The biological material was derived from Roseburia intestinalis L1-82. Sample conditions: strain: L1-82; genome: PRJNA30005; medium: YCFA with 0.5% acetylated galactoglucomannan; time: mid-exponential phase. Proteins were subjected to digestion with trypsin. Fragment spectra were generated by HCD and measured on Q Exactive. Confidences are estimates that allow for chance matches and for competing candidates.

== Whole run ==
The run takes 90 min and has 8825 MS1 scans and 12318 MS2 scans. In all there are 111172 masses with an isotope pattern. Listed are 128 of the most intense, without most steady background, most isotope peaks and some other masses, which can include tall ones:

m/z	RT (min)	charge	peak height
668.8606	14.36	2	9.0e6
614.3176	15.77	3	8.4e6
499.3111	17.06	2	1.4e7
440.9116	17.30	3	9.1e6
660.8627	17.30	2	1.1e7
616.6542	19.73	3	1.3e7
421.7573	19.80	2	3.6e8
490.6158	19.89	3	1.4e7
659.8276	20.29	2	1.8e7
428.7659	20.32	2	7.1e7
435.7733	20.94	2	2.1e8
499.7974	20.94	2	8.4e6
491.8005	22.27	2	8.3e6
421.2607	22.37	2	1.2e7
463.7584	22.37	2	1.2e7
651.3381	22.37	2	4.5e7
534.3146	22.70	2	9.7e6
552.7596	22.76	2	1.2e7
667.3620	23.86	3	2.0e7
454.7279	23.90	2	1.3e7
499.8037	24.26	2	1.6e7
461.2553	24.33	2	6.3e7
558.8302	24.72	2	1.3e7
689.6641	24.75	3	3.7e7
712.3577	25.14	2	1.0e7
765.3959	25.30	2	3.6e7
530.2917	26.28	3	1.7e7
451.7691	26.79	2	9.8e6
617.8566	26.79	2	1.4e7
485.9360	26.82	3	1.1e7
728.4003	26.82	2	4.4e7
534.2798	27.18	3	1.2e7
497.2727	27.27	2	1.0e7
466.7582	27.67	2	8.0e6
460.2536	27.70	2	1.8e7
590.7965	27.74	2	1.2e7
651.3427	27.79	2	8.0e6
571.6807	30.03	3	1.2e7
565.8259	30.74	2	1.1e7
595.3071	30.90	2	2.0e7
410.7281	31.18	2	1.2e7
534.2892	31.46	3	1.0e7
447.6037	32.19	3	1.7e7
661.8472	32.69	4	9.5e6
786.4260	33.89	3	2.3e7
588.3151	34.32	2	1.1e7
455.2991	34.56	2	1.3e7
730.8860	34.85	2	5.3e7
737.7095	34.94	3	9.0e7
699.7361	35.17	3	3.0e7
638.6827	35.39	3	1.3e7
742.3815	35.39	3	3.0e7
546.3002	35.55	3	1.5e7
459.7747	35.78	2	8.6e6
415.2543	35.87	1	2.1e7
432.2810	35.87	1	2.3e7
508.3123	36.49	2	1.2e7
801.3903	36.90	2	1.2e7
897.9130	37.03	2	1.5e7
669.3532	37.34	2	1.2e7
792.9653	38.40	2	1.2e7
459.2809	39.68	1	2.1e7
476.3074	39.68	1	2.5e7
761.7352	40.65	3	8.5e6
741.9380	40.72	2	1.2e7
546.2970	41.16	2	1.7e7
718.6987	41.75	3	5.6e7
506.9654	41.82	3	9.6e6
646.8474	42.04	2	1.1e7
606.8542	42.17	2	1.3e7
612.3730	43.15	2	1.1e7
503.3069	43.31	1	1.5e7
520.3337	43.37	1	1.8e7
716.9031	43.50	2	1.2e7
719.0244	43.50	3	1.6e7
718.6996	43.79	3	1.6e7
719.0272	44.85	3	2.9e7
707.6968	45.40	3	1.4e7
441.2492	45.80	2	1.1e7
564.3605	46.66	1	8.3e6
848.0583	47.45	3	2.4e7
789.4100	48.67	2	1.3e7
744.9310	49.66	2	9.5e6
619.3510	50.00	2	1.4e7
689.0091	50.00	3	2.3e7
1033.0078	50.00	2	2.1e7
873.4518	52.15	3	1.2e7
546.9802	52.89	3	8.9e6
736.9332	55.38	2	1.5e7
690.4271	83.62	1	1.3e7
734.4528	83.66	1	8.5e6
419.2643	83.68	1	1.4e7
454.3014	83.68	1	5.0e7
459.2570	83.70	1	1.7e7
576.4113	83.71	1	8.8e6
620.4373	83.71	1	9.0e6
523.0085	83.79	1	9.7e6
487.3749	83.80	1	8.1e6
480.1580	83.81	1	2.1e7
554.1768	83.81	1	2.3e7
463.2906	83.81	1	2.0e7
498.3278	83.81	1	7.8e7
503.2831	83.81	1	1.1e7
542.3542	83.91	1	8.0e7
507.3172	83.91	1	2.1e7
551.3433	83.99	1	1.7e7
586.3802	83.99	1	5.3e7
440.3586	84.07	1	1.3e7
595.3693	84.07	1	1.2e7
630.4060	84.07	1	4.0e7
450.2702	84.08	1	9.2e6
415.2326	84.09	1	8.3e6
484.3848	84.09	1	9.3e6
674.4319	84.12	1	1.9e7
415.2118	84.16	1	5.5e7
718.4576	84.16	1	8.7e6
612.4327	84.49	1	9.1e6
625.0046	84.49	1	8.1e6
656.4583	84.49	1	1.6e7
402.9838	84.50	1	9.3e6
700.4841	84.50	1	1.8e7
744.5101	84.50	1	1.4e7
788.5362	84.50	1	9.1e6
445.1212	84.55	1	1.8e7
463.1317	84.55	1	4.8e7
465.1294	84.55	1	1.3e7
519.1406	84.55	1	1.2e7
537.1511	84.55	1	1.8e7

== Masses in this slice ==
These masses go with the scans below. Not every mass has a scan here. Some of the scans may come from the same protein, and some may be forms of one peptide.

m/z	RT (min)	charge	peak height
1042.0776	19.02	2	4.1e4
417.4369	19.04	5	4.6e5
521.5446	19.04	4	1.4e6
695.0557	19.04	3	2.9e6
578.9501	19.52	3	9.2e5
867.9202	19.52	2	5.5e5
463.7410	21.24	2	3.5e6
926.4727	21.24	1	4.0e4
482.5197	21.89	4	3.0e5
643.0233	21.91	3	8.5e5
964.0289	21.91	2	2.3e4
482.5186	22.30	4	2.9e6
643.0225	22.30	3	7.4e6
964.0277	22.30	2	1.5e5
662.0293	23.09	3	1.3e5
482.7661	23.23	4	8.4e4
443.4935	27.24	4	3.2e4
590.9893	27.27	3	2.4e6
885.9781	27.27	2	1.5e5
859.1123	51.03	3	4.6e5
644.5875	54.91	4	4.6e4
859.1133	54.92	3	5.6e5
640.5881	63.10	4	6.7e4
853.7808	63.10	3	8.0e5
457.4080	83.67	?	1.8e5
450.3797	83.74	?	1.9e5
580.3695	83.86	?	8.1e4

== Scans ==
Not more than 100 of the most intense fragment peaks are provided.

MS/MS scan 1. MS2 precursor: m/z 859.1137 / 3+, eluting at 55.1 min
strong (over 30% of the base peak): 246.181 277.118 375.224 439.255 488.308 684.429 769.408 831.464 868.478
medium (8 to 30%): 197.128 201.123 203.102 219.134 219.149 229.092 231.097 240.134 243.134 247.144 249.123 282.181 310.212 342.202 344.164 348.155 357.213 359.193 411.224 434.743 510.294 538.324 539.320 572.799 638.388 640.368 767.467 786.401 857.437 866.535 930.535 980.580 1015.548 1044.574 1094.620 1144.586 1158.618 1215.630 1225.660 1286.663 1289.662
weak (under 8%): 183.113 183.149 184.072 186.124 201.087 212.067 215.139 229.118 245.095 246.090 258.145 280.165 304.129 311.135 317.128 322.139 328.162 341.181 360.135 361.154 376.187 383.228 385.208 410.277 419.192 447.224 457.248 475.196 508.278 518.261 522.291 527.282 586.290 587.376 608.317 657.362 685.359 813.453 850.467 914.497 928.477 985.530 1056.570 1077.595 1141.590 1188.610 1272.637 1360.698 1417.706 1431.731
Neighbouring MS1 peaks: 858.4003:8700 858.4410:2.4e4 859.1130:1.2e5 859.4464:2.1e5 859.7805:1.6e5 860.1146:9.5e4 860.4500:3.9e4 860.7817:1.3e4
What it could be:
1. TEKPALEVFEAAMNNVM[+15.9949]PVLEVK (confidence 0.99)
Fragment assignments: 197.128 (internal PV); 201.087 (internal EA); 201.123 (internal EV-CO); 203.102 (a2); 215.139 (internal LE-CO); 219.149 (internal VF-CO); 229.092 (internal NN); 229.118 (internal EV); 231.097 (b2); 240.134 (internal EK-H2O); 243.134 (internal LE); 245.095 (internal M[+15.9949]P); 246.090 (internal MN); 246.181 (y2); 247.144 (internal VF); 249.123 (internal FE-CO); 258.145 (internal EK); 277.118 (internal FE); 282.181 (internal PAL); 310.212 (internal PVL); 317.128 (internal AMN); 328.162 (internal NNV); 341.181 (b3-H2O); 342.202 (internal LEV); 344.164 (internal VM[+15.9949]P); 348.155 (internal FEA); 357.213 (y3-H2O); 359.193 (b3); 360.135 (internal MNN); 361.154 (internal NVM[+15.9949]); 375.224 (y3); 376.187 (internal EVF); 385.208 (b7++); 410.277 (internal KPAL); 411.224 (internal PALE); 419.192 (internal FEAA); 434.743 (b8++); 439.255 (internal PVLE); 447.224 (internal VFEA); 457.248 (internal M[+15.9949]PVL); 475.196 (internal NNVM[+15.9949]); 488.308 (y4); 508.278 (b9++); 510.294 (internal PALEV); 527.282 (b5); 538.324 (internal PVLEV); 572.799 (b10++); 587.376 (y5); 608.317 (b11++); 640.368 (b6); 657.362 (internal PALEVF); 684.429 (y6); 767.467 (y7-CH4SO); 769.408 (b7); 813.453 (y7-H2O); 831.464 (y7); 850.467 (b8-H2O); 866.535 (y8-CH4SO); 868.478 (b8); 930.535 (y8); 980.580 (y9-CH4SO); 1015.548 (b9); 1044.574 (y9); 1094.620 (y10-CH4SO); 1141.590 (y10-NH3); 1144.586 (b10); 1158.618 (y10); 1215.630 (b11); 1225.660 (y11-CH4SO); 1272.637 (y11-NH3); 1286.663 (b12); 1289.662 (y11); 1360.698 (y12); 1417.706 (b13); 1431.731 (y13)

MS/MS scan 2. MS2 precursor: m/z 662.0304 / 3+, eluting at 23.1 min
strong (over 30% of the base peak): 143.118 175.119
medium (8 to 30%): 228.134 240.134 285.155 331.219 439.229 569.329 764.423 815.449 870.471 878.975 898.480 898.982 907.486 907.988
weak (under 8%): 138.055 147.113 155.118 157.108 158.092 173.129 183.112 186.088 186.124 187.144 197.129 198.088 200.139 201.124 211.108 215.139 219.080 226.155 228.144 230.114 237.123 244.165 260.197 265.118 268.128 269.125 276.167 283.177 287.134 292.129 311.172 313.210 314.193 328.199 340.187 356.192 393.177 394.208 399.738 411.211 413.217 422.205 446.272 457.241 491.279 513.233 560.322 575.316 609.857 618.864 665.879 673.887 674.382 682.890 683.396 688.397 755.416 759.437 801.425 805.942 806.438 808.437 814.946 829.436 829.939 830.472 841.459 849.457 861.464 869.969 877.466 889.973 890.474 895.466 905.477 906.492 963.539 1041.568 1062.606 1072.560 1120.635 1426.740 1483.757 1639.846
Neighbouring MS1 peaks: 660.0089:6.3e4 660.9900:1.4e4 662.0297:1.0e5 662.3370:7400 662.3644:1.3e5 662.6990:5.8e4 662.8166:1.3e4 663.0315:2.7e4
What it could be:
1. [+57.0215]-IGGATYQVPIEVRPDRR (confidence 0.90)
Fragment assignments: 143.118 (a1); 157.108 (y1-H2O); 158.092 (y1-NH3); 175.119 (y1); 186.088 (internal GGA); 197.129 (internal VP); 200.139 (a2); 228.134 (b2); 230.114 (internal GAT); 237.123 (internal TY-CO); 265.118 (internal TY); 285.155 (b3); 287.134 (internal GGAT); 292.129 (internal YQ); 313.210 (y2-H2O); 314.193 (y2-NH3); 328.199 (a4); 331.219 (y2); 340.187 (internal PIE); 356.192 (b4); 393.177 (internal TYQ); 399.738 (y6++); 439.229 (b5-H2O); 457.241 (b5); 560.322 (y9-H2O++); 569.329 (y9++); 609.857 (y10-H2O++); 618.864 (y10++); 673.887 (y11-H2O++); 674.382 (y11-NH3++); 682.890 (y11++); 683.396 (y11++ isotope); 755.416 (y12-H2O++); 764.423 (y12++); 805.942 (y13-H2O++); 806.438 (y13-NH3++); 814.946 (y13++); 815.449 (y13++ isotope); 841.459 (y14-H2O++); 869.969 (y15-H2O++); 870.471 (y15-H2O++ isotope); 878.975 (y15++); 898.480 (y16-H2O++); 898.982 (y16-H2O++ isotope); 905.477 (b16++); 907.486 (y16++); 907.988 (y16++ isotope)

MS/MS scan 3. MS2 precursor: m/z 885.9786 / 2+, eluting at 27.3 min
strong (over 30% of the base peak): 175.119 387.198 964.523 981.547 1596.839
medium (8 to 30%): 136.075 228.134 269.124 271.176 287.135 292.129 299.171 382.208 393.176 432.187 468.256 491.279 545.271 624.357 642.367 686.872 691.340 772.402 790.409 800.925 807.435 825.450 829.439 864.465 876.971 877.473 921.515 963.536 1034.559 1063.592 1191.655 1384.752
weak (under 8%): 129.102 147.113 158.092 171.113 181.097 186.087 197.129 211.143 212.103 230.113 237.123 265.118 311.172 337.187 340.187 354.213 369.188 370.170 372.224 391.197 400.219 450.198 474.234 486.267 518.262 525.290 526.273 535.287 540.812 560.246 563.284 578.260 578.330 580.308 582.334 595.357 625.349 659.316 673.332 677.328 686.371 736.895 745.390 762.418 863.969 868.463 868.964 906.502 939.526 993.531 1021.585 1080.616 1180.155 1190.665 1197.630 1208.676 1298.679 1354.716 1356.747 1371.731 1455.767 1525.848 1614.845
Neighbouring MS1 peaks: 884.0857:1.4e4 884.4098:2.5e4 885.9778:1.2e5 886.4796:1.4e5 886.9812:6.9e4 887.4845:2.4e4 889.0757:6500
What it could be:
1. IGGATYQVPIEVRPDR (confidence 0.99)
Fragment assignments: 136.075 (imm(Y)); 158.092 (y1-NH3); 171.113 (b2); 175.119 (y1); 186.087 (internal GGA); 197.129 (internal VP); 211.143 (internal PI); 212.103 (internal GAT-H2O); 228.134 (b3); 230.113 (internal GAT); 237.123 (internal TY-CO); 265.118 (internal TY); 271.176 (a4); 287.135 (internal GGAT); 292.129 (internal YQ); 299.171 (b4); 340.187 (internal PIE); 369.188 (y3-H2O); 370.170 (y3-NH3); 372.224 (a5); 382.208 (b5-H2O); 387.198 (y3); 391.197 (internal YQV); 393.176 (internal TYQ); 400.219 (b5); 468.256 (internal VRPD); 491.279 (y8++); 525.290 (y4-H2O); 526.273 (y4-NH3); 535.287 (a6); 540.812 (y9++); 545.271 (b6-H2O); 563.284 (b6); 595.357 (internal PIEVR); 624.357 (y5-H2O); 642.367 (y5); 673.332 (b7-H2O); 686.371 (y11++); 686.872 (y11++ isotope); 691.340 (b7); 736.895 (y12++); 762.418 (a8); 790.409 (b8); 800.925 (y14++); 829.439 (y15++); 876.971 (p-H2O++); 877.473 (p-NH3++); 963.536 (y8-H2O); 964.523 (y8-NH3); 981.547 (y8); 1063.592 (y9-NH3); 1080.616 (y9); 1190.665 (y10-H2O); 1191.655 (y10-NH3); 1208.676 (y10); 1354.716 (y11-NH3); 1371.731 (y11); 1384.752 (b13); 1455.767 (y12-NH3); 1596.839 (b15)

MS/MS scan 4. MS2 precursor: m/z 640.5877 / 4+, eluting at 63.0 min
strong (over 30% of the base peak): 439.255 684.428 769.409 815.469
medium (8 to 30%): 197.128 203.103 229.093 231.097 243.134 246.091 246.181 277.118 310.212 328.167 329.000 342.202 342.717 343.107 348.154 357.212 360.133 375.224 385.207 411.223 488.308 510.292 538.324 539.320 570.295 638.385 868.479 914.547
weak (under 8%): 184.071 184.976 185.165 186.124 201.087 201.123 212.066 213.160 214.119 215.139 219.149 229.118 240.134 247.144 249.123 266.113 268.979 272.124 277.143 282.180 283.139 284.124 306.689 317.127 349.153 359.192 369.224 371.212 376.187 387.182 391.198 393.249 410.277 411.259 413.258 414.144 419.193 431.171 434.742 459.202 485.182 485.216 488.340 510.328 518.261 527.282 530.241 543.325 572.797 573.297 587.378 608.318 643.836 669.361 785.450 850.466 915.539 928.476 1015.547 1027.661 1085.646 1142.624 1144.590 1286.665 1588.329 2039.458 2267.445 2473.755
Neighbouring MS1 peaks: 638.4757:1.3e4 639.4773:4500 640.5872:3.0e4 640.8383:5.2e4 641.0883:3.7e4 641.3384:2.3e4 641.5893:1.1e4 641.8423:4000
Against scan 1, this peptide measures about 16.00 Da lighter. The peaks in common include that scan's b10++, b11++, b12, y2, y3, y4, y5 and y6. Shifted by that mass: that scan's y7 to 815.469, y10 to 1142.624.
What it could be:
1. TEKPALEVFEAAMNNVMPVLEVK (confidence 0.99)
Fragment assignments: 185.165 (internal VL-CO); 186.124 (internal NV-CO); 197.128 (internal PV); 201.087 (internal EA); 201.123 (internal EV-CO); 203.103 (a2); 213.160 (internal VL); 214.119 (internal NV); 215.139 (internal LE-CO); 219.149 (internal VF-CO); 229.093 (internal NN); 229.118 (internal EV); 231.097 (b2); 243.134 (internal LE); 246.091 (internal MN); 246.181 (y2); 247.144 (internal VF); 249.123 (internal FE-CO); 272.124 (internal EAA); 277.118 (internal FE); 282.180 (internal PAL); 310.212 (internal PVL); 317.127 (internal AMN); 328.167 (internal VMP); 342.202 (internal LEV); 342.717 (y6++); 348.154 (internal FEA); 357.212 (y3-H2O); 359.192 (b3); 360.133 (internal MNN); 375.224 (y3); 376.187 (internal EVF); 385.207 (b7++); 410.277 (internal KPAL); 411.223 (internal PALE); 419.193 (internal FEAA); 431.171 (internal AMNN); 434.742 (b8++); 439.255 (internal PVLE); 459.202 (internal MNNV); 488.308 (y4); 510.292 (internal PALEV); 527.282 (b5); 538.324 (internal PVLEV); 572.797 (b10++); 573.297 (b10++ isotope); 587.378 (y5); 608.318 (b11++); 643.836 (b12++); 684.428 (y6); 769.409 (b7); 815.469 (y7); 850.466 (b8-H2O); 868.479 (b8); 1015.547 (b9); 1142.624 (y10); 1144.590 (b10); 1286.665 (b12)

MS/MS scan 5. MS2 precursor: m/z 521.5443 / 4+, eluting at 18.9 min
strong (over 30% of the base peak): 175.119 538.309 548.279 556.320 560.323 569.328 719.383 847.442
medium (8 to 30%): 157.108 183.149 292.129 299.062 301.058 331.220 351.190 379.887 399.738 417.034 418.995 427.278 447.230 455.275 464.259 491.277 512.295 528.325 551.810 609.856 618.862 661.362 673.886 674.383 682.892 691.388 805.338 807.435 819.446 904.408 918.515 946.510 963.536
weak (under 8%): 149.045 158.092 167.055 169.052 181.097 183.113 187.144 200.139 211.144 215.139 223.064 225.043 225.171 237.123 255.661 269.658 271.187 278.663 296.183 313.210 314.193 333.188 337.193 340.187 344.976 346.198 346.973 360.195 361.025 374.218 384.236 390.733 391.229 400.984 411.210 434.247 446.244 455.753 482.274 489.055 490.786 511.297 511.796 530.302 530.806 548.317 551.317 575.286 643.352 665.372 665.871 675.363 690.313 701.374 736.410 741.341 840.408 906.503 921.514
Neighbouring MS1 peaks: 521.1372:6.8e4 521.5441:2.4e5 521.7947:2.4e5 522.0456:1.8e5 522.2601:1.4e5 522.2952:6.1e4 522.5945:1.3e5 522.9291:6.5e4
Compared with scan 2, this peptide measures about 99.08 Da heavier. Shared peaks include that scan's y1, y2, y6++, y9++, y10++ and y11++. Shifted by that mass: scan 2's b3 to 384.236 (b4 here), b4 to 455.275 (b5 here), b5 to 556.320 (b6 here).
What it could be:
1. RIGGATYQVPIEVRPDRR (confidence 0.99)
Fragment assignments: 157.108 (y1-H2O); 158.092 (y1-NH3); 175.119 (y1); 183.149 (internal PI-CO); 211.144 (internal PI); 269.658 (b6-H2O++); 278.663 (b6++); 292.129 (internal YQ); 313.210 (y2-H2O); 314.193 (y2-NH3); 331.220 (y2); 340.187 (internal PIE); 351.190 (b7-H2O++); 360.195 (b7++); 379.887 (y9+++); 384.236 (b4); 390.733 (y6-H2O++); 391.229 (y6-NH3++); 399.738 (y6++); 427.278 (a5); 446.244 (y3); 455.275 (b5); 464.259 (y7++); 482.274 (internal EVRP); 511.796 (y8-H2O++); 528.325 (a6); 538.309 (b6-H2O); 556.320 (b6); 560.323 (y9-H2O++); 569.328 (y9++); 609.856 (y10-H2O++); 618.862 (y10++); 643.352 (b12++); 673.886 (y11-H2O++); 674.383 (y11-NH3++); 682.892 (y11++); 691.388 (a7); 701.374 (b7-H2O); 719.383 (b7); 819.446 (a8); 847.442 (b8); 918.515 (a9); 946.510 (b9)
Likely co-fragmented peptide: KM[+15.9949]GLEDDVLTNASR, charge 3, m/z 522.26; its peaks: 333.188 (y3); 447.230 (y4); 548.279 (y5); 575.286 (b5); 661.362 (y6); 690.313 (b6); 805.338 (b7); 904.408 (b8)

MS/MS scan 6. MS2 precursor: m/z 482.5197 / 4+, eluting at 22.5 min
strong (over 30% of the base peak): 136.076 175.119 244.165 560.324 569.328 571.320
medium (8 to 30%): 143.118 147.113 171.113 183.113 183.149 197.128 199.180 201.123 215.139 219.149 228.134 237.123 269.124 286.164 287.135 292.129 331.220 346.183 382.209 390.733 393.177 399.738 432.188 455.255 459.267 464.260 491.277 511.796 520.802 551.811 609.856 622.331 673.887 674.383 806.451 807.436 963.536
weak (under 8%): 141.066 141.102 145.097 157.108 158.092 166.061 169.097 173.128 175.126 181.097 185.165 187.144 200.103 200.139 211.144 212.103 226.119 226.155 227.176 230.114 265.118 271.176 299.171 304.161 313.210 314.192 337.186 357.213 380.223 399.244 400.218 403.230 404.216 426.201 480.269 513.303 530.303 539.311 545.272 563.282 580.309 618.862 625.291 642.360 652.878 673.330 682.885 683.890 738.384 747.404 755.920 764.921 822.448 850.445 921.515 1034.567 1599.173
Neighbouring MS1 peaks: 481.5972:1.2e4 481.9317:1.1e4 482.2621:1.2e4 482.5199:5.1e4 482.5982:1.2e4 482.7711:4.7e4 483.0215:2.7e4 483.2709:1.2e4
Compared with scan 2, this peptide measures about 57.02 Da lighter. The peaks in common include that scan's y1, y2, y6++, y9++, y10++ and y11++. Shifted by that mass: that scan's b2 to 171.113, b3 to 228.134, b4 to 299.171, b5 to 400.218.
What it could be:
1. IGGATYQVPIEVRPDRR (confidence 0.99)
Fragment assignments: 136.076 (imm(Y)); 143.118 (a2); 157.108 (y1-H2O); 158.092 (y1-NH3); 171.113 (b2); 175.119 (y1); 183.149 (internal PI-CO); 197.128 (internal VP); 200.139 (a3); 211.144 (internal PI); 212.103 (internal GAT-H2O); 228.134 (b3); 230.114 (internal GAT); 237.123 (internal TY-CO); 265.118 (internal TY); 271.176 (a4); 287.135 (internal GGAT); 292.129 (internal YQ); 299.171 (b4); 313.210 (y2-H2O); 314.192 (y2-NH3); 331.220 (y2); 382.209 (b5-H2O); 390.733 (y6-H2O++); 393.177 (internal TYQ); 399.738 (y6++); 400.218 (b5); 455.255 (y7-H2O++); 464.260 (y7++); 511.796 (y8-H2O++); 520.802 (y8++); 545.272 (b6-H2O); 560.324 (y9-H2O++); 563.282 (b6); 569.328 (y9++); 609.856 (y10-H2O++); 618.862 (y10++); 673.330 (b7-H2O); 673.887 (y11-H2O++); 674.383 (y11-NH3++); 682.885 (y11++)

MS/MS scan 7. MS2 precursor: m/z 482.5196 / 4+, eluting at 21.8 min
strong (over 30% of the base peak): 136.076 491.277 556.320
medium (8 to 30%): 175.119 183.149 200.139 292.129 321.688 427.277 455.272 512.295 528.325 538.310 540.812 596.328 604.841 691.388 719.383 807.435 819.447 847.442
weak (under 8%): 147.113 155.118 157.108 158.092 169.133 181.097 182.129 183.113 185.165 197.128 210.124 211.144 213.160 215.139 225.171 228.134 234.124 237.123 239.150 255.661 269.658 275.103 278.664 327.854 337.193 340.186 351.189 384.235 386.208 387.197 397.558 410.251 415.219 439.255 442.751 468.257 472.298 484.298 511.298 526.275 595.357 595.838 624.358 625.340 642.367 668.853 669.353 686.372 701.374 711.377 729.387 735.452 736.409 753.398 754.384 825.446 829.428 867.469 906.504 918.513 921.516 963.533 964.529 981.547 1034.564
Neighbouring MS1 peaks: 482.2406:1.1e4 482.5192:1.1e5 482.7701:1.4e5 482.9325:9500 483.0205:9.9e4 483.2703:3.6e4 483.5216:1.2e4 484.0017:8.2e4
Against scan 5, this peptide measures about 156.10 Da lighter. The peaks in common include that scan's b4, b5, b6, b6++, b7, b8 and y1. Shifted by that mass, divided by the ion's charge: that scan's y6++ to 321.688 (y5++ here), y7++ to 386.208 (y6++ here), y9++ to 491.277 (y8++ here), y9+++ to 327.854 (y8+++ here), y10++ to 540.812 (y9++ here).
What it could be:
1. RIGGATYQVPIEVRPDR (confidence 0.99)
Fragment assignments: 136.076 (imm(Y)); 157.108 (y1-H2O); 158.092 (y1-NH3); 169.133 (internal VP-CO); 175.119 (y1); 183.149 (internal PI-CO); 197.128 (internal VP); 200.139 (internal QV-CO); 211.144 (internal PI); 228.134 (internal QV); 269.658 (b6-H2O++); 278.664 (b6++); 292.129 (internal YQ); 321.688 (y5++); 327.854 (y8+++); 340.186 (internal PIE); 351.189 (b7-H2O++); 384.235 (b4); 386.208 (y6++); 387.197 (y3); 415.219 (b8-H2O++); 427.277 (a5); 439.255 (internal VPIE); 442.751 (y7++); 455.272 (b5); 468.257 (internal VRPD); 491.277 (y8++); 526.275 (y4-NH3); 528.325 (a6); 538.310 (b6-H2O); 540.812 (y9++); 556.320 (b6); 595.357 (internal PIEVR); 595.838 (y10-H2O++); 596.328 (y10-NH3++); 604.841 (y10++); 624.358 (y5-H2O); 625.340 (y5-NH3); 642.367 (y5); 686.372 (y11++); 691.388 (a7); 701.374 (b7-H2O); 719.383 (b7); 753.398 (y6-H2O); 754.384 (y6-NH3); 819.447 (a8); 829.428 (y15++); 847.442 (b8); 867.469 (y7-NH3); 963.533 (y8-H2O); 964.529 (y8-NH3); 981.547 (y8)

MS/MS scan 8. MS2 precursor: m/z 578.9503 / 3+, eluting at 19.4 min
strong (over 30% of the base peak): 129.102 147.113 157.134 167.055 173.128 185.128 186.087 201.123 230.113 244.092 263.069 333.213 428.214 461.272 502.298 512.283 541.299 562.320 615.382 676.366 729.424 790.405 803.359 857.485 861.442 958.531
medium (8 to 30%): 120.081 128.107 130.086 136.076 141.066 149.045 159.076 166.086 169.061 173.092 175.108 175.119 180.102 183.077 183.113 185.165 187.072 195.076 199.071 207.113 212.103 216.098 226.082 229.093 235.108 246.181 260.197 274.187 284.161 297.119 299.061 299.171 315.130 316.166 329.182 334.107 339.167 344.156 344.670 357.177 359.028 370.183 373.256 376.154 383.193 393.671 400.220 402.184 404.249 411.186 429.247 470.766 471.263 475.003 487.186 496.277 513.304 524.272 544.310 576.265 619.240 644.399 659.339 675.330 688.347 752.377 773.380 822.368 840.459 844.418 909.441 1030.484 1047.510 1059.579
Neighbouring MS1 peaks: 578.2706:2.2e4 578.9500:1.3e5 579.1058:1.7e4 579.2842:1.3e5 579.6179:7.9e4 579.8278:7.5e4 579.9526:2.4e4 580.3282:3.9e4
What it could be:
1. LANEIM[+15.9949]DAANNTGASVK (confidence 0.99)
Fragment assignments: 129.102 (y1-H2O); 130.086 (y1-NH3); 147.113 (y1); 157.134 (a2); 185.128 (b2); 212.103 (internal TGA-H2O); 216.098 (internal GAS); 230.113 (internal TGA); 246.181 (y2); 297.119 (internal ANE-H2O); 299.171 (b3); 315.130 (internal ANE); 333.213 (y3); 334.107 (internal M[+15.9949]DA); 339.167 (internal NEI-H2O); 344.156 (internal NTGA); 357.177 (internal NEI); 376.154 (internal IM[+15.9949]D); 400.220 (a4); 404.249 (y4); 411.186 (b4-NH3); 428.214 (b4); 461.272 (y5); 513.304 (a5); 524.272 (b5-NH3); 541.299 (b5); 544.310 (y6-H2O); 562.320 (y6); 659.339 (y7-NH3); 676.366 (y7); 773.380 (y8-NH3); 790.405 (y8); 803.359 (b7); 844.418 (y9-NH3); 861.442 (y9); 1030.484 (y11-NH3); 1047.510 (y11)
Likely co-fragmented peptide: VTTQNLEVVR, charge 2, m/z 579.83; its peaks: 175.119 (y1); 201.123 (b2); 274.187 (y2); 373.256 (y3); 502.298 (y4); 615.382 (y5); 729.424 (y6); 857.485 (y7); 958.531 (y8); 1059.579 (y9)

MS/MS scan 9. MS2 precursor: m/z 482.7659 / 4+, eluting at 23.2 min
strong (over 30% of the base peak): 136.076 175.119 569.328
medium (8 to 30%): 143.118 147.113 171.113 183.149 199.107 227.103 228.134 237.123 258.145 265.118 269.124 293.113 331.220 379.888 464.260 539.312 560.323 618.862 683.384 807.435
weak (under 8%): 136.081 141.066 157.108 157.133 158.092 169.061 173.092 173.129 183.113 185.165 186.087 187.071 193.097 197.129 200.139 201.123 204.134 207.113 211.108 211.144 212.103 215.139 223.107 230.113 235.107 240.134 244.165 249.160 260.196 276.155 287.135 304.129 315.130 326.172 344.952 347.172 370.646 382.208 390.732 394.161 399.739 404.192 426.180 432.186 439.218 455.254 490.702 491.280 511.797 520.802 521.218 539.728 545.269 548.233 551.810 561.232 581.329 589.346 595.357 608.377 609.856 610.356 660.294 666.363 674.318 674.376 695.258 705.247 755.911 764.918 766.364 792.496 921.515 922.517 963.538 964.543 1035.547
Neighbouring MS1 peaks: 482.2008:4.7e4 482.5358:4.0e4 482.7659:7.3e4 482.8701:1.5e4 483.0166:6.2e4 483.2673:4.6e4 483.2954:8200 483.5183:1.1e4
Against scan 6, the neutral mass is about 0.98 Da heavier. Shared peaks include that scan's b3, y1, y2, y6++, y7++, y8++, y9++ and y10++. Moved by the same mass, divided by the ion's charge: that scan's y11++ to 683.384.
What it could be:
1. IGGATYQ[+0.9840]VPIEVRPDRR (confidence 0.99)
Fragment assignments: 136.076 (imm(Y)); 143.118 (a2); 157.108 (y1-H2O); 158.092 (y1-NH3); 171.113 (b2); 173.092 (internal AT); 175.119 (y1); 183.149 (internal PI-CO); 186.087 (internal GGA); 197.129 (internal VP); 200.139 (a3); 211.144 (internal PI); 212.103 (internal GAT-H2O); 228.134 (b3); 230.113 (internal GAT); 237.123 (internal TY-CO); 265.118 (internal TY); 287.135 (internal GGAT); 293.113 (internal YQ[+0.9840]); 326.172 (internal Q[+0.9840]VP); 331.220 (y2); 379.888 (y9+++); 382.208 (b5-H2O); 390.732 (y6-H2O++); 394.161 (internal TYQ[+0.9840]); 399.739 (y6++); 455.254 (y7-H2O++); 464.260 (y7++); 511.797 (y8-H2O++); 520.802 (y8++); 545.269 (b6-H2O); 560.323 (y9-H2O++); 569.328 (y9++); 595.357 (internal PIEVR); 609.856 (y10-H2O++); 610.356 (y10-H2O++ isotope); 618.862 (y10++); 674.318 (b7-H2O); 674.376 (y11-H2O++); 683.384 (y11++); 755.911 (y12-H2O++); 764.918 (y12++)

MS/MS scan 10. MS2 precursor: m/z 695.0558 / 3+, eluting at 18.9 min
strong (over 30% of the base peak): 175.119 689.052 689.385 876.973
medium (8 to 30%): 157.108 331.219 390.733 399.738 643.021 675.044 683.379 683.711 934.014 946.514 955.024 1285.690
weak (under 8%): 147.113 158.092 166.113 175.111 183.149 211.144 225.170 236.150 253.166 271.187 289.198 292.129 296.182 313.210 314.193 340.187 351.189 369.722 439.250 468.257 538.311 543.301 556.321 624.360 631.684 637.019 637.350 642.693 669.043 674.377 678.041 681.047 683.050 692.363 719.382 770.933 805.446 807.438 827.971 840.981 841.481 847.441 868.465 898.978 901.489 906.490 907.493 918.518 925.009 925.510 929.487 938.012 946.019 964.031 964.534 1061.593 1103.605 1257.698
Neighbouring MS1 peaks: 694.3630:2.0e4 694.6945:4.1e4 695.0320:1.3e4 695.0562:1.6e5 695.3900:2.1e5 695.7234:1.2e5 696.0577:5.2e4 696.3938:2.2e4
Same neutral mass as scan 5, at another charge and at about the same time. Recurring here: scan 5's b6, b7, b8, b9, y1, y2 and y6++.
What it could be:
1. RIGGATYQVPIEVRPDRR (confidence 0.99)
Fragment assignments: 157.108 (y1-H2O); 158.092 (y1-NH3); 166.113 (y2++); 175.119 (y1); 183.149 (internal PI-CO); 211.144 (internal PI); 253.166 (b2-NH3); 292.129 (internal YQ); 313.210 (y2-H2O); 314.193 (y2-NH3); 331.219 (y2); 340.187 (internal PIE); 351.189 (b7-H2O++); 390.733 (y6-H2O++); 399.738 (y6++); 468.257 (internal VRPD); 538.311 (b6-H2O); 543.301 (y4); 556.321 (b6); 643.021 (y17+++); 674.377 (y11-NH3++); 689.052 (p-H2O+++); 689.385 (p-NH3+++); 719.382 (b7); 770.933 (b14++); 847.441 (b8); 868.465 (b16-NH3++); 876.973 (b16++); 898.978 (y16-NH3++); 907.493 (y16++); 918.518 (a9); 929.487 (b9-NH3); 946.019 (b17-H2O++); 946.514 (b9); 955.024 (b17++); 964.031 (y17++); 964.534 (y17++ isotope); 1257.698 (a12); 1285.690 (b12)

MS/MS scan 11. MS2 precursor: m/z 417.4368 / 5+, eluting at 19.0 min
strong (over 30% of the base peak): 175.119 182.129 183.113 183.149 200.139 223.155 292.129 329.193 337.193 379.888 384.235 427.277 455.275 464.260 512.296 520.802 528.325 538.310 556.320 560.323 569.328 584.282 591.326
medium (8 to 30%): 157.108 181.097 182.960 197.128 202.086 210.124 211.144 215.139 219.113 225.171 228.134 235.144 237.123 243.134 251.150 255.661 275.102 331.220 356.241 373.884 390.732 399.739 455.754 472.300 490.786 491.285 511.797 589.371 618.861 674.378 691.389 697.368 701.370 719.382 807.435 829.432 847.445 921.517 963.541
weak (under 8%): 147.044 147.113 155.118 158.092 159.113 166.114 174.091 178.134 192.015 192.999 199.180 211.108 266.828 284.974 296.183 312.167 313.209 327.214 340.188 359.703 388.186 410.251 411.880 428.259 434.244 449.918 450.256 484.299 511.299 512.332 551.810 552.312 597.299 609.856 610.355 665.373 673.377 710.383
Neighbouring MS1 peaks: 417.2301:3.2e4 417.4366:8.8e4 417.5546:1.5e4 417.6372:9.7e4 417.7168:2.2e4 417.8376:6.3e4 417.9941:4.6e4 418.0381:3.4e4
The same neutral mass as scan 5, at another charge and at about the same time. The peaks in common include that scan's b8, y1, y2, y6++, y7++, y9++, y9+++ and y10++.
What it could be:
1. RIGGATYQVPIEVRPDRR (confidence 0.99)
Fragment assignments: 157.108 (y1-H2O); 158.092 (y1-NH3); 166.114 (y2++); 175.119 (y1); 183.149 (internal PI-CO); 197.128 (internal VP); 200.139 (internal QV-CO); 211.144 (internal PI); 215.139 (internal IE-CO); 228.134 (internal QV); 243.134 (internal IE); 266.828 (y6+++); 292.129 (internal YQ); 313.209 (y2-H2O); 327.214 (b3); 331.220 (y2); 340.188 (internal PIE); 356.241 (a4); 379.888 (y9+++); 384.235 (b4); 390.732 (y6-H2O++); 399.739 (y6++); 427.277 (a5); 455.275 (b5); 464.260 (y7++); 511.797 (y8-H2O++); 520.802 (y8++); 528.325 (a6); 538.310 (b6-H2O); 556.320 (b6); 560.323 (y9-H2O++); 569.328 (y9++); 609.856 (y10-H2O++); 610.355 (y10-NH3++); 618.861 (y10++); 674.378 (y11-NH3++); 691.389 (a7); 701.370 (b7-H2O); 719.382 (b7); 829.432 (b8-H2O); 847.445 (b8)

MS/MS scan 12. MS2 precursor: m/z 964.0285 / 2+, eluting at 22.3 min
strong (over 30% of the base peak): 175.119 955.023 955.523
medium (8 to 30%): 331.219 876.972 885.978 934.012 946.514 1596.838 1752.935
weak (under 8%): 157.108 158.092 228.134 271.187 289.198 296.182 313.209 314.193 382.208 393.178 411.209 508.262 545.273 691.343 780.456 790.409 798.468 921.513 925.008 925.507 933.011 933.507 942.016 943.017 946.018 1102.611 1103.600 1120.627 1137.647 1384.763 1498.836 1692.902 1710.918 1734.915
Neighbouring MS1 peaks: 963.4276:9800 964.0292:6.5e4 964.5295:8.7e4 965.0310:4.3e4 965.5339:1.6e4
The same neutral mass as scan 6, in a different charge state and at about the same time. Recurring here: scan 6's b3, y1 and y2.
What it could be:
1. IGGATYQVPIEVRPDRR (confidence 0.90)
Fragment assignments: 157.108 (y1-H2O); 158.092 (y1-NH3); 175.119 (y1); 228.134 (b3); 313.209 (y2-H2O); 314.193 (y2-NH3); 331.219 (y2); 382.208 (b5-H2O); 393.178 (internal TYQ); 545.273 (b6-H2O); 691.343 (b7); 780.456 (y6-H2O); 790.409 (b8); 798.468 (y6); 876.972 (b16++); 955.023 (p-H2O++); 955.523 (p-NH3++); 1120.627 (y9-NH3); 1137.647 (y9); 1384.763 (b13); 1596.838 (b15); 1734.915 (b16-H2O); 1752.935 (b16)

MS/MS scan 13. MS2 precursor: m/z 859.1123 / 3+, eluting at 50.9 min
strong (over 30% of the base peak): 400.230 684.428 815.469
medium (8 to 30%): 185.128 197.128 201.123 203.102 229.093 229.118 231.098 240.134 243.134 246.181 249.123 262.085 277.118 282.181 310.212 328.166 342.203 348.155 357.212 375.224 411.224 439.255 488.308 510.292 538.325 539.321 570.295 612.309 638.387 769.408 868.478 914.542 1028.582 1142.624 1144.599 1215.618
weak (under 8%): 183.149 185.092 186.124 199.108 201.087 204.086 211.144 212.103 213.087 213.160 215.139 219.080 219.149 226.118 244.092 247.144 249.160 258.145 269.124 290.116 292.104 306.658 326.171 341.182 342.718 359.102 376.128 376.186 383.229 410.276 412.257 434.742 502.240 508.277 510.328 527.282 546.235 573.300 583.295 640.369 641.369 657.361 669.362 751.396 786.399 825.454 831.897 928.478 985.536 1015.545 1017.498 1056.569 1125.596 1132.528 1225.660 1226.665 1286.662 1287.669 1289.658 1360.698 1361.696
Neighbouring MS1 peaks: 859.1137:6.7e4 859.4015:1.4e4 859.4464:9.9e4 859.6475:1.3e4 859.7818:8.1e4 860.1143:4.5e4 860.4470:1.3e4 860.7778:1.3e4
Same precursor as scan 1, but 4 min earlier. A modification may sit on another residue here, which would move the fragments between the two sites. The peaks in common include scan 1's b11, b12, y2, y3, y4, y6, y11 and y12.
What it could be:
1. TEKPALEVFEAAM[+15.9949]NNVMPVLEVK (confidence 0.99)
Fragment assignments: 185.128 (internal AL); 197.128 (internal PV); 201.087 (internal EA); 201.123 (internal EV-CO); 203.102 (a2); 213.087 (b2-H2O); 213.160 (internal VL); 215.139 (internal LE-CO); 219.080 (internal AM[+15.9949]); 219.149 (internal VF-CO); 229.093 (internal NN); 229.118 (internal EV); 231.098 (b2); 240.134 (internal EK-H2O); 243.134 (internal LE); 246.181 (y2); 247.144 (internal VF); 249.123 (internal FE-CO); 258.145 (internal EK); 262.085 (internal M[+15.9949]N); 277.118 (internal FE); 282.181 (internal PAL); 290.116 (internal AAM[+15.9949]); 310.212 (internal PVL); 341.182 (b3-H2O); 342.203 (internal LEV); 342.718 (y6++); 348.155 (internal FEA); 357.212 (y3-H2O); 375.224 (y3); 376.128 (internal M[+15.9949]NN); 376.186 (internal EVF); 410.276 (internal KPAL); 411.224 (internal PALE); 434.742 (b8++); 439.255 (internal PVLE); 488.308 (y4); 508.277 (b9++); 510.292 (internal PALEV); 527.282 (b5); 538.325 (internal PVLEV); 640.369 (b6); 657.361 (internal PALEVF); 684.428 (y6); 751.396 (b7-H2O); 769.408 (b7); 815.469 (y7); 868.478 (b8); 914.542 (y8); 1015.545 (b9); 1028.582 (y9); 1125.596 (y10-NH3); 1142.624 (y10); 1144.599 (b10); 1215.618 (b11); 1225.660 (y11-CH4SO); 1286.662 (b12); 1287.669 (b12 isotope); 1289.658 (y11); 1360.698 (y12); 1361.696 (y12 isotope)

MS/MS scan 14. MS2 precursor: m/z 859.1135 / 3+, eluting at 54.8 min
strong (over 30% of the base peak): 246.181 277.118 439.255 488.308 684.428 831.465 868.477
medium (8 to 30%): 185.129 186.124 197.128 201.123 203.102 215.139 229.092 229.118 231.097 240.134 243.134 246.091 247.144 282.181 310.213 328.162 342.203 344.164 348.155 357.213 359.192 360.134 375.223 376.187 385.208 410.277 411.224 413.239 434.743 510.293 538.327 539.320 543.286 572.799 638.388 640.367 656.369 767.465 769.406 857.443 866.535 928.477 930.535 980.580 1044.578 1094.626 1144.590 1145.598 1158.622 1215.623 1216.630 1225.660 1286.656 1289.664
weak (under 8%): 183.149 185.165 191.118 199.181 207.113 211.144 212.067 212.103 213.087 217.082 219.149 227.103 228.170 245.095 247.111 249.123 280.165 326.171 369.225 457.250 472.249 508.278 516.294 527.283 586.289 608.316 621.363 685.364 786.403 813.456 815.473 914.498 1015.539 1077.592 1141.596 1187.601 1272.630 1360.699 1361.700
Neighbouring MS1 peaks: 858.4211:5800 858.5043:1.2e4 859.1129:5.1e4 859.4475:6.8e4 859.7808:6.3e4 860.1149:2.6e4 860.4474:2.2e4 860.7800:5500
Same precursor as scan 1 and at about the same time. Recurring here: scan 1's y4, y6, y7, y8, y9, y10, y11 and y12.
What it could be:
1. TEKPALEVFEAAMNNVM[+15.9949]PVLEVK (confidence 0.99)
Fragment assignments: 185.129 (internal AL); 197.128 (internal PV); 201.123 (internal EV-CO); 203.102 (a2); 213.087 (b2-H2O); 215.139 (internal LE-CO); 219.149 (internal VF-CO); 228.170 (y2-H2O); 229.092 (internal NN); 229.118 (internal EV); 231.097 (b2); 243.134 (internal LE); 245.095 (internal M[+15.9949]P); 246.091 (internal MN); 246.181 (y2); 247.111 (internal VM[+15.9949]); 247.144 (internal VF); 249.123 (internal FE-CO); 277.118 (internal FE); 282.181 (internal PAL); 310.213 (internal PVL); 328.162 (internal NNV); 342.203 (internal LEV); 344.164 (internal VM[+15.9949]P); 348.155 (internal FEA); 357.213 (y3-H2O); 359.192 (b3); 360.134 (internal MNN); 375.223 (y3); 376.187 (internal EVF); 385.208 (b7++); 410.277 (internal KPAL); 411.224 (internal PALE); 413.239 (internal ALEV); 434.743 (b8++); 439.255 (internal PVLE); 457.250 (internal M[+15.9949]PVL); 488.308 (y4); 508.278 (b9++); 510.293 (internal PALEV); 527.283 (b5); 538.327 (internal PVLEV); 572.799 (b10++); 608.316 (b11++); 640.367 (b6); 684.428 (y6); 767.465 (y7-CH4SO); 769.406 (b7); 813.456 (y7-H2O); 831.465 (y7); 866.535 (y8-CH4SO); 868.477 (b8); 930.535 (y8); 980.580 (y9-CH4SO); 1015.539 (b9); 1044.578 (y9); 1094.626 (y10-CH4SO); 1141.596 (y10-NH3); 1144.590 (b10); 1145.598 (b10 isotope); 1158.622 (y10); 1215.623 (b11); 1216.630 (b11 isotope); 1225.660 (y11-CH4SO); 1272.630 (y11-NH3); 1286.656 (b12); 1289.664 (y11); 1360.699 (y12)

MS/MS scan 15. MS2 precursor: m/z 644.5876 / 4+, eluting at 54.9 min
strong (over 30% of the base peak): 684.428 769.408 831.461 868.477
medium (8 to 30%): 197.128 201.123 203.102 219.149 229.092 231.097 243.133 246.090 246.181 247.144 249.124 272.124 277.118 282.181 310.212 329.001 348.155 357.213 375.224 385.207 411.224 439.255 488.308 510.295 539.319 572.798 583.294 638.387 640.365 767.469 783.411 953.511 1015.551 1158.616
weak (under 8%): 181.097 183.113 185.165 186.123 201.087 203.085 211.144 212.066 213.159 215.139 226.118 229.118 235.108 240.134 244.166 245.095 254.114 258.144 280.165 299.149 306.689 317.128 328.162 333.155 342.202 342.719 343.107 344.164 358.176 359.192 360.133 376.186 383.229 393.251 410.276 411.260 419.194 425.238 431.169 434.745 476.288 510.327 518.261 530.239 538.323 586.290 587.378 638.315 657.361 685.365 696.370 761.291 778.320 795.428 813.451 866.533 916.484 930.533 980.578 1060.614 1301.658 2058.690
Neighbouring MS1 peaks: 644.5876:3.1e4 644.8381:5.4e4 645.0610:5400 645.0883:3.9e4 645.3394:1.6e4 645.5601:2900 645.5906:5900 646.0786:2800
Same neutral mass as scan 1, at another charge and at about the same time. Shared peaks include that scan's y2, y3, y4, y5, y6, y7, y8 and y10.
What it could be:
1. TEKPALEVFEAAMNNVM[+15.9949]PVLEVK (confidence 0.99)
Fragment assignments: 185.165 (internal VL-CO); 197.128 (internal PV); 201.087 (internal EA); 201.123 (internal EV-CO); 203.085 (internal AM); 203.102 (a2); 213.159 (internal VL); 215.139 (internal LE-CO); 219.149 (internal VF-CO); 229.092 (internal NN); 229.118 (internal EV); 231.097 (b2); 240.134 (internal EK-H2O); 243.133 (internal LE); 245.095 (internal M[+15.9949]P); 246.090 (internal MN); 246.181 (y2); 247.144 (internal VF); 249.124 (internal FE-CO); 254.114 (internal EAA-H2O); 258.144 (internal EK); 272.124 (internal EAA); 277.118 (internal FE); 282.181 (internal PAL); 310.212 (internal PVL); 317.128 (internal AMN); 328.162 (internal NNV); 342.202 (internal LEV); 342.719 (y6++); 344.164 (internal VM[+15.9949]P); 348.155 (internal FEA); 357.213 (y3-H2O); 358.176 (internal EVF-H2O); 359.192 (b3); 360.133 (internal MNN); 375.224 (y3); 376.186 (internal EVF); 385.207 (b7++); 410.276 (internal KPAL); 411.224 (internal PALE); 419.194 (internal FEAA); 431.169 (internal AMNN); 434.745 (b8++); 439.255 (internal PVLE); 488.308 (y4); 510.295 (internal PALEV); 538.323 (internal PVLEV); 572.798 (b10++); 587.378 (y5); 640.365 (b6); 657.361 (internal PALEVF); 684.428 (y6); 767.469 (y7-CH4SO); 769.408 (b7); 813.451 (y7-H2O); 831.461 (y7); 866.533 (y8-CH4SO); 868.477 (b8); 930.533 (y8); 980.578 (y9-CH4SO); 1015.551 (b9); 1158.616 (y10)

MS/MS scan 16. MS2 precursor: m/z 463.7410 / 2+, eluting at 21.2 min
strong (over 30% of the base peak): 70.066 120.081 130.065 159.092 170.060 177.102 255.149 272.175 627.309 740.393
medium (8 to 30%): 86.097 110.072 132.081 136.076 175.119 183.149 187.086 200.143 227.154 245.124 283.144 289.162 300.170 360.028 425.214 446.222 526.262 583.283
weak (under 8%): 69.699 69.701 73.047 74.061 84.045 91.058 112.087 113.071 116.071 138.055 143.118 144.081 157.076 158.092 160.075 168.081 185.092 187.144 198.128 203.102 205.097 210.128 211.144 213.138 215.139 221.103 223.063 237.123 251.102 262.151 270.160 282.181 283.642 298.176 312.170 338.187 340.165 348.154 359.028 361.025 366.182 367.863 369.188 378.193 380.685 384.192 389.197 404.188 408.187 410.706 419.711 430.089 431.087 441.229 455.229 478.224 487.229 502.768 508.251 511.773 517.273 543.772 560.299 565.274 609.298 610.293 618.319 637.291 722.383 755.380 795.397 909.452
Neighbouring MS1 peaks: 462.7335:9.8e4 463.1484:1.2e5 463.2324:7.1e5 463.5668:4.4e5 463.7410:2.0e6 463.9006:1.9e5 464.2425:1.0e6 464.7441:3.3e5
What it could be:
1. WLTTYSR (confidence 0.99)
Fragment assignments: 74.061 (imm(T)); 86.097 (imm(L/I)); 112.087 (imm(R-NH3)); 136.076 (imm(Y)); 158.092 (y1-NH3); 159.092 (imm(W)); 175.119 (y1); 245.124 (y2-NH3); 262.151 (y2); 272.175 (a2); 300.170 (b2); 408.187 (y3-NH3); 425.214 (y3); 455.229 (p-NH3++); 508.251 (y4-H2O); 526.262 (y4); 609.298 (y5-H2O); 627.309 (y5); 722.383 (y6-H2O); 740.393 (y6)

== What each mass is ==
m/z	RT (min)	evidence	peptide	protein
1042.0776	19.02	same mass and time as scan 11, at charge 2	RIGGATYQVPIEVRPDRR	rpsG
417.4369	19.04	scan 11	RIGGATYQVPIEVRPDRR	rpsG
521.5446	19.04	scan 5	RIGGATYQVPIEVRPDRR	rpsG
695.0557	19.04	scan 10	RIGGATYQVPIEVRPDRR	rpsG
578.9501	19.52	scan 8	LANEIM[+15.9949]DAANNTGASVK	rpsG
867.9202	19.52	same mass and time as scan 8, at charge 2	LANEIM[+15.9949]DAANNTGASVK	rpsG
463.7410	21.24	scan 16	WLTTYSR	rpsG
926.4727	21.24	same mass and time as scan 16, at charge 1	WLTTYSR	rpsG
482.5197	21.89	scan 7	RIGGATYQVPIEVRPDR	rpsG
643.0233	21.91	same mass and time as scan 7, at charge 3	RIGGATYQVPIEVRPDR	rpsG
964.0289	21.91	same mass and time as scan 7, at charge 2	RIGGATYQVPIEVRPDR	rpsG
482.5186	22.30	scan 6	IGGATYQVPIEVRPDRR	rpsG
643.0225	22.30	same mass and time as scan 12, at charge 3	IGGATYQVPIEVRPDRR	rpsG
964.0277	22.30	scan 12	IGGATYQVPIEVRPDRR	rpsG
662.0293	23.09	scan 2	[+57.0215]-IGGATYQVPIEVRPDRR	rpsG
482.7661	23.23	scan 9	IGGATYQ[+0.9840]VPIEVRPDRR	rpsG
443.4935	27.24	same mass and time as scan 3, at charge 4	IGGATYQVPIEVRPDR	rpsG
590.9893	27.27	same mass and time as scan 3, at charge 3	IGGATYQVPIEVRPDR	rpsG
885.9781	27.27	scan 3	IGGATYQVPIEVRPDR	rpsG
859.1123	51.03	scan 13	TEKPALEVFEAAM[+15.9949]NNVMPVLEVK	rpsG
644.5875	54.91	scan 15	TEKPALEVFEAAMNNVM[+15.9949]PVLEVK	rpsG
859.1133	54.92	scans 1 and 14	TEKPALEVFEAAMNNVM[+15.9949]PVLEVK	rpsG
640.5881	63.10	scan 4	TEKPALEVFEAAMNNVMPVLEVK	rpsG
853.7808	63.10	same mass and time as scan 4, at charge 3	TEKPALEVFEAAMNNVMPVLEVK	rpsG
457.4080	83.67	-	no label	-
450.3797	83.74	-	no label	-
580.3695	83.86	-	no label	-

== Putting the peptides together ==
- Scans 1, 2, 3, 4, 5, 6, 7, 8, 9, 10, 11, 12, 13, 14, 15 and 16: 7 peptides of Small ribosomal subunit protein uS7 (rpsG, C7GG89). These scans cover residues 61-83, 86-103, 110-116 and 127-143 of its 163 residues.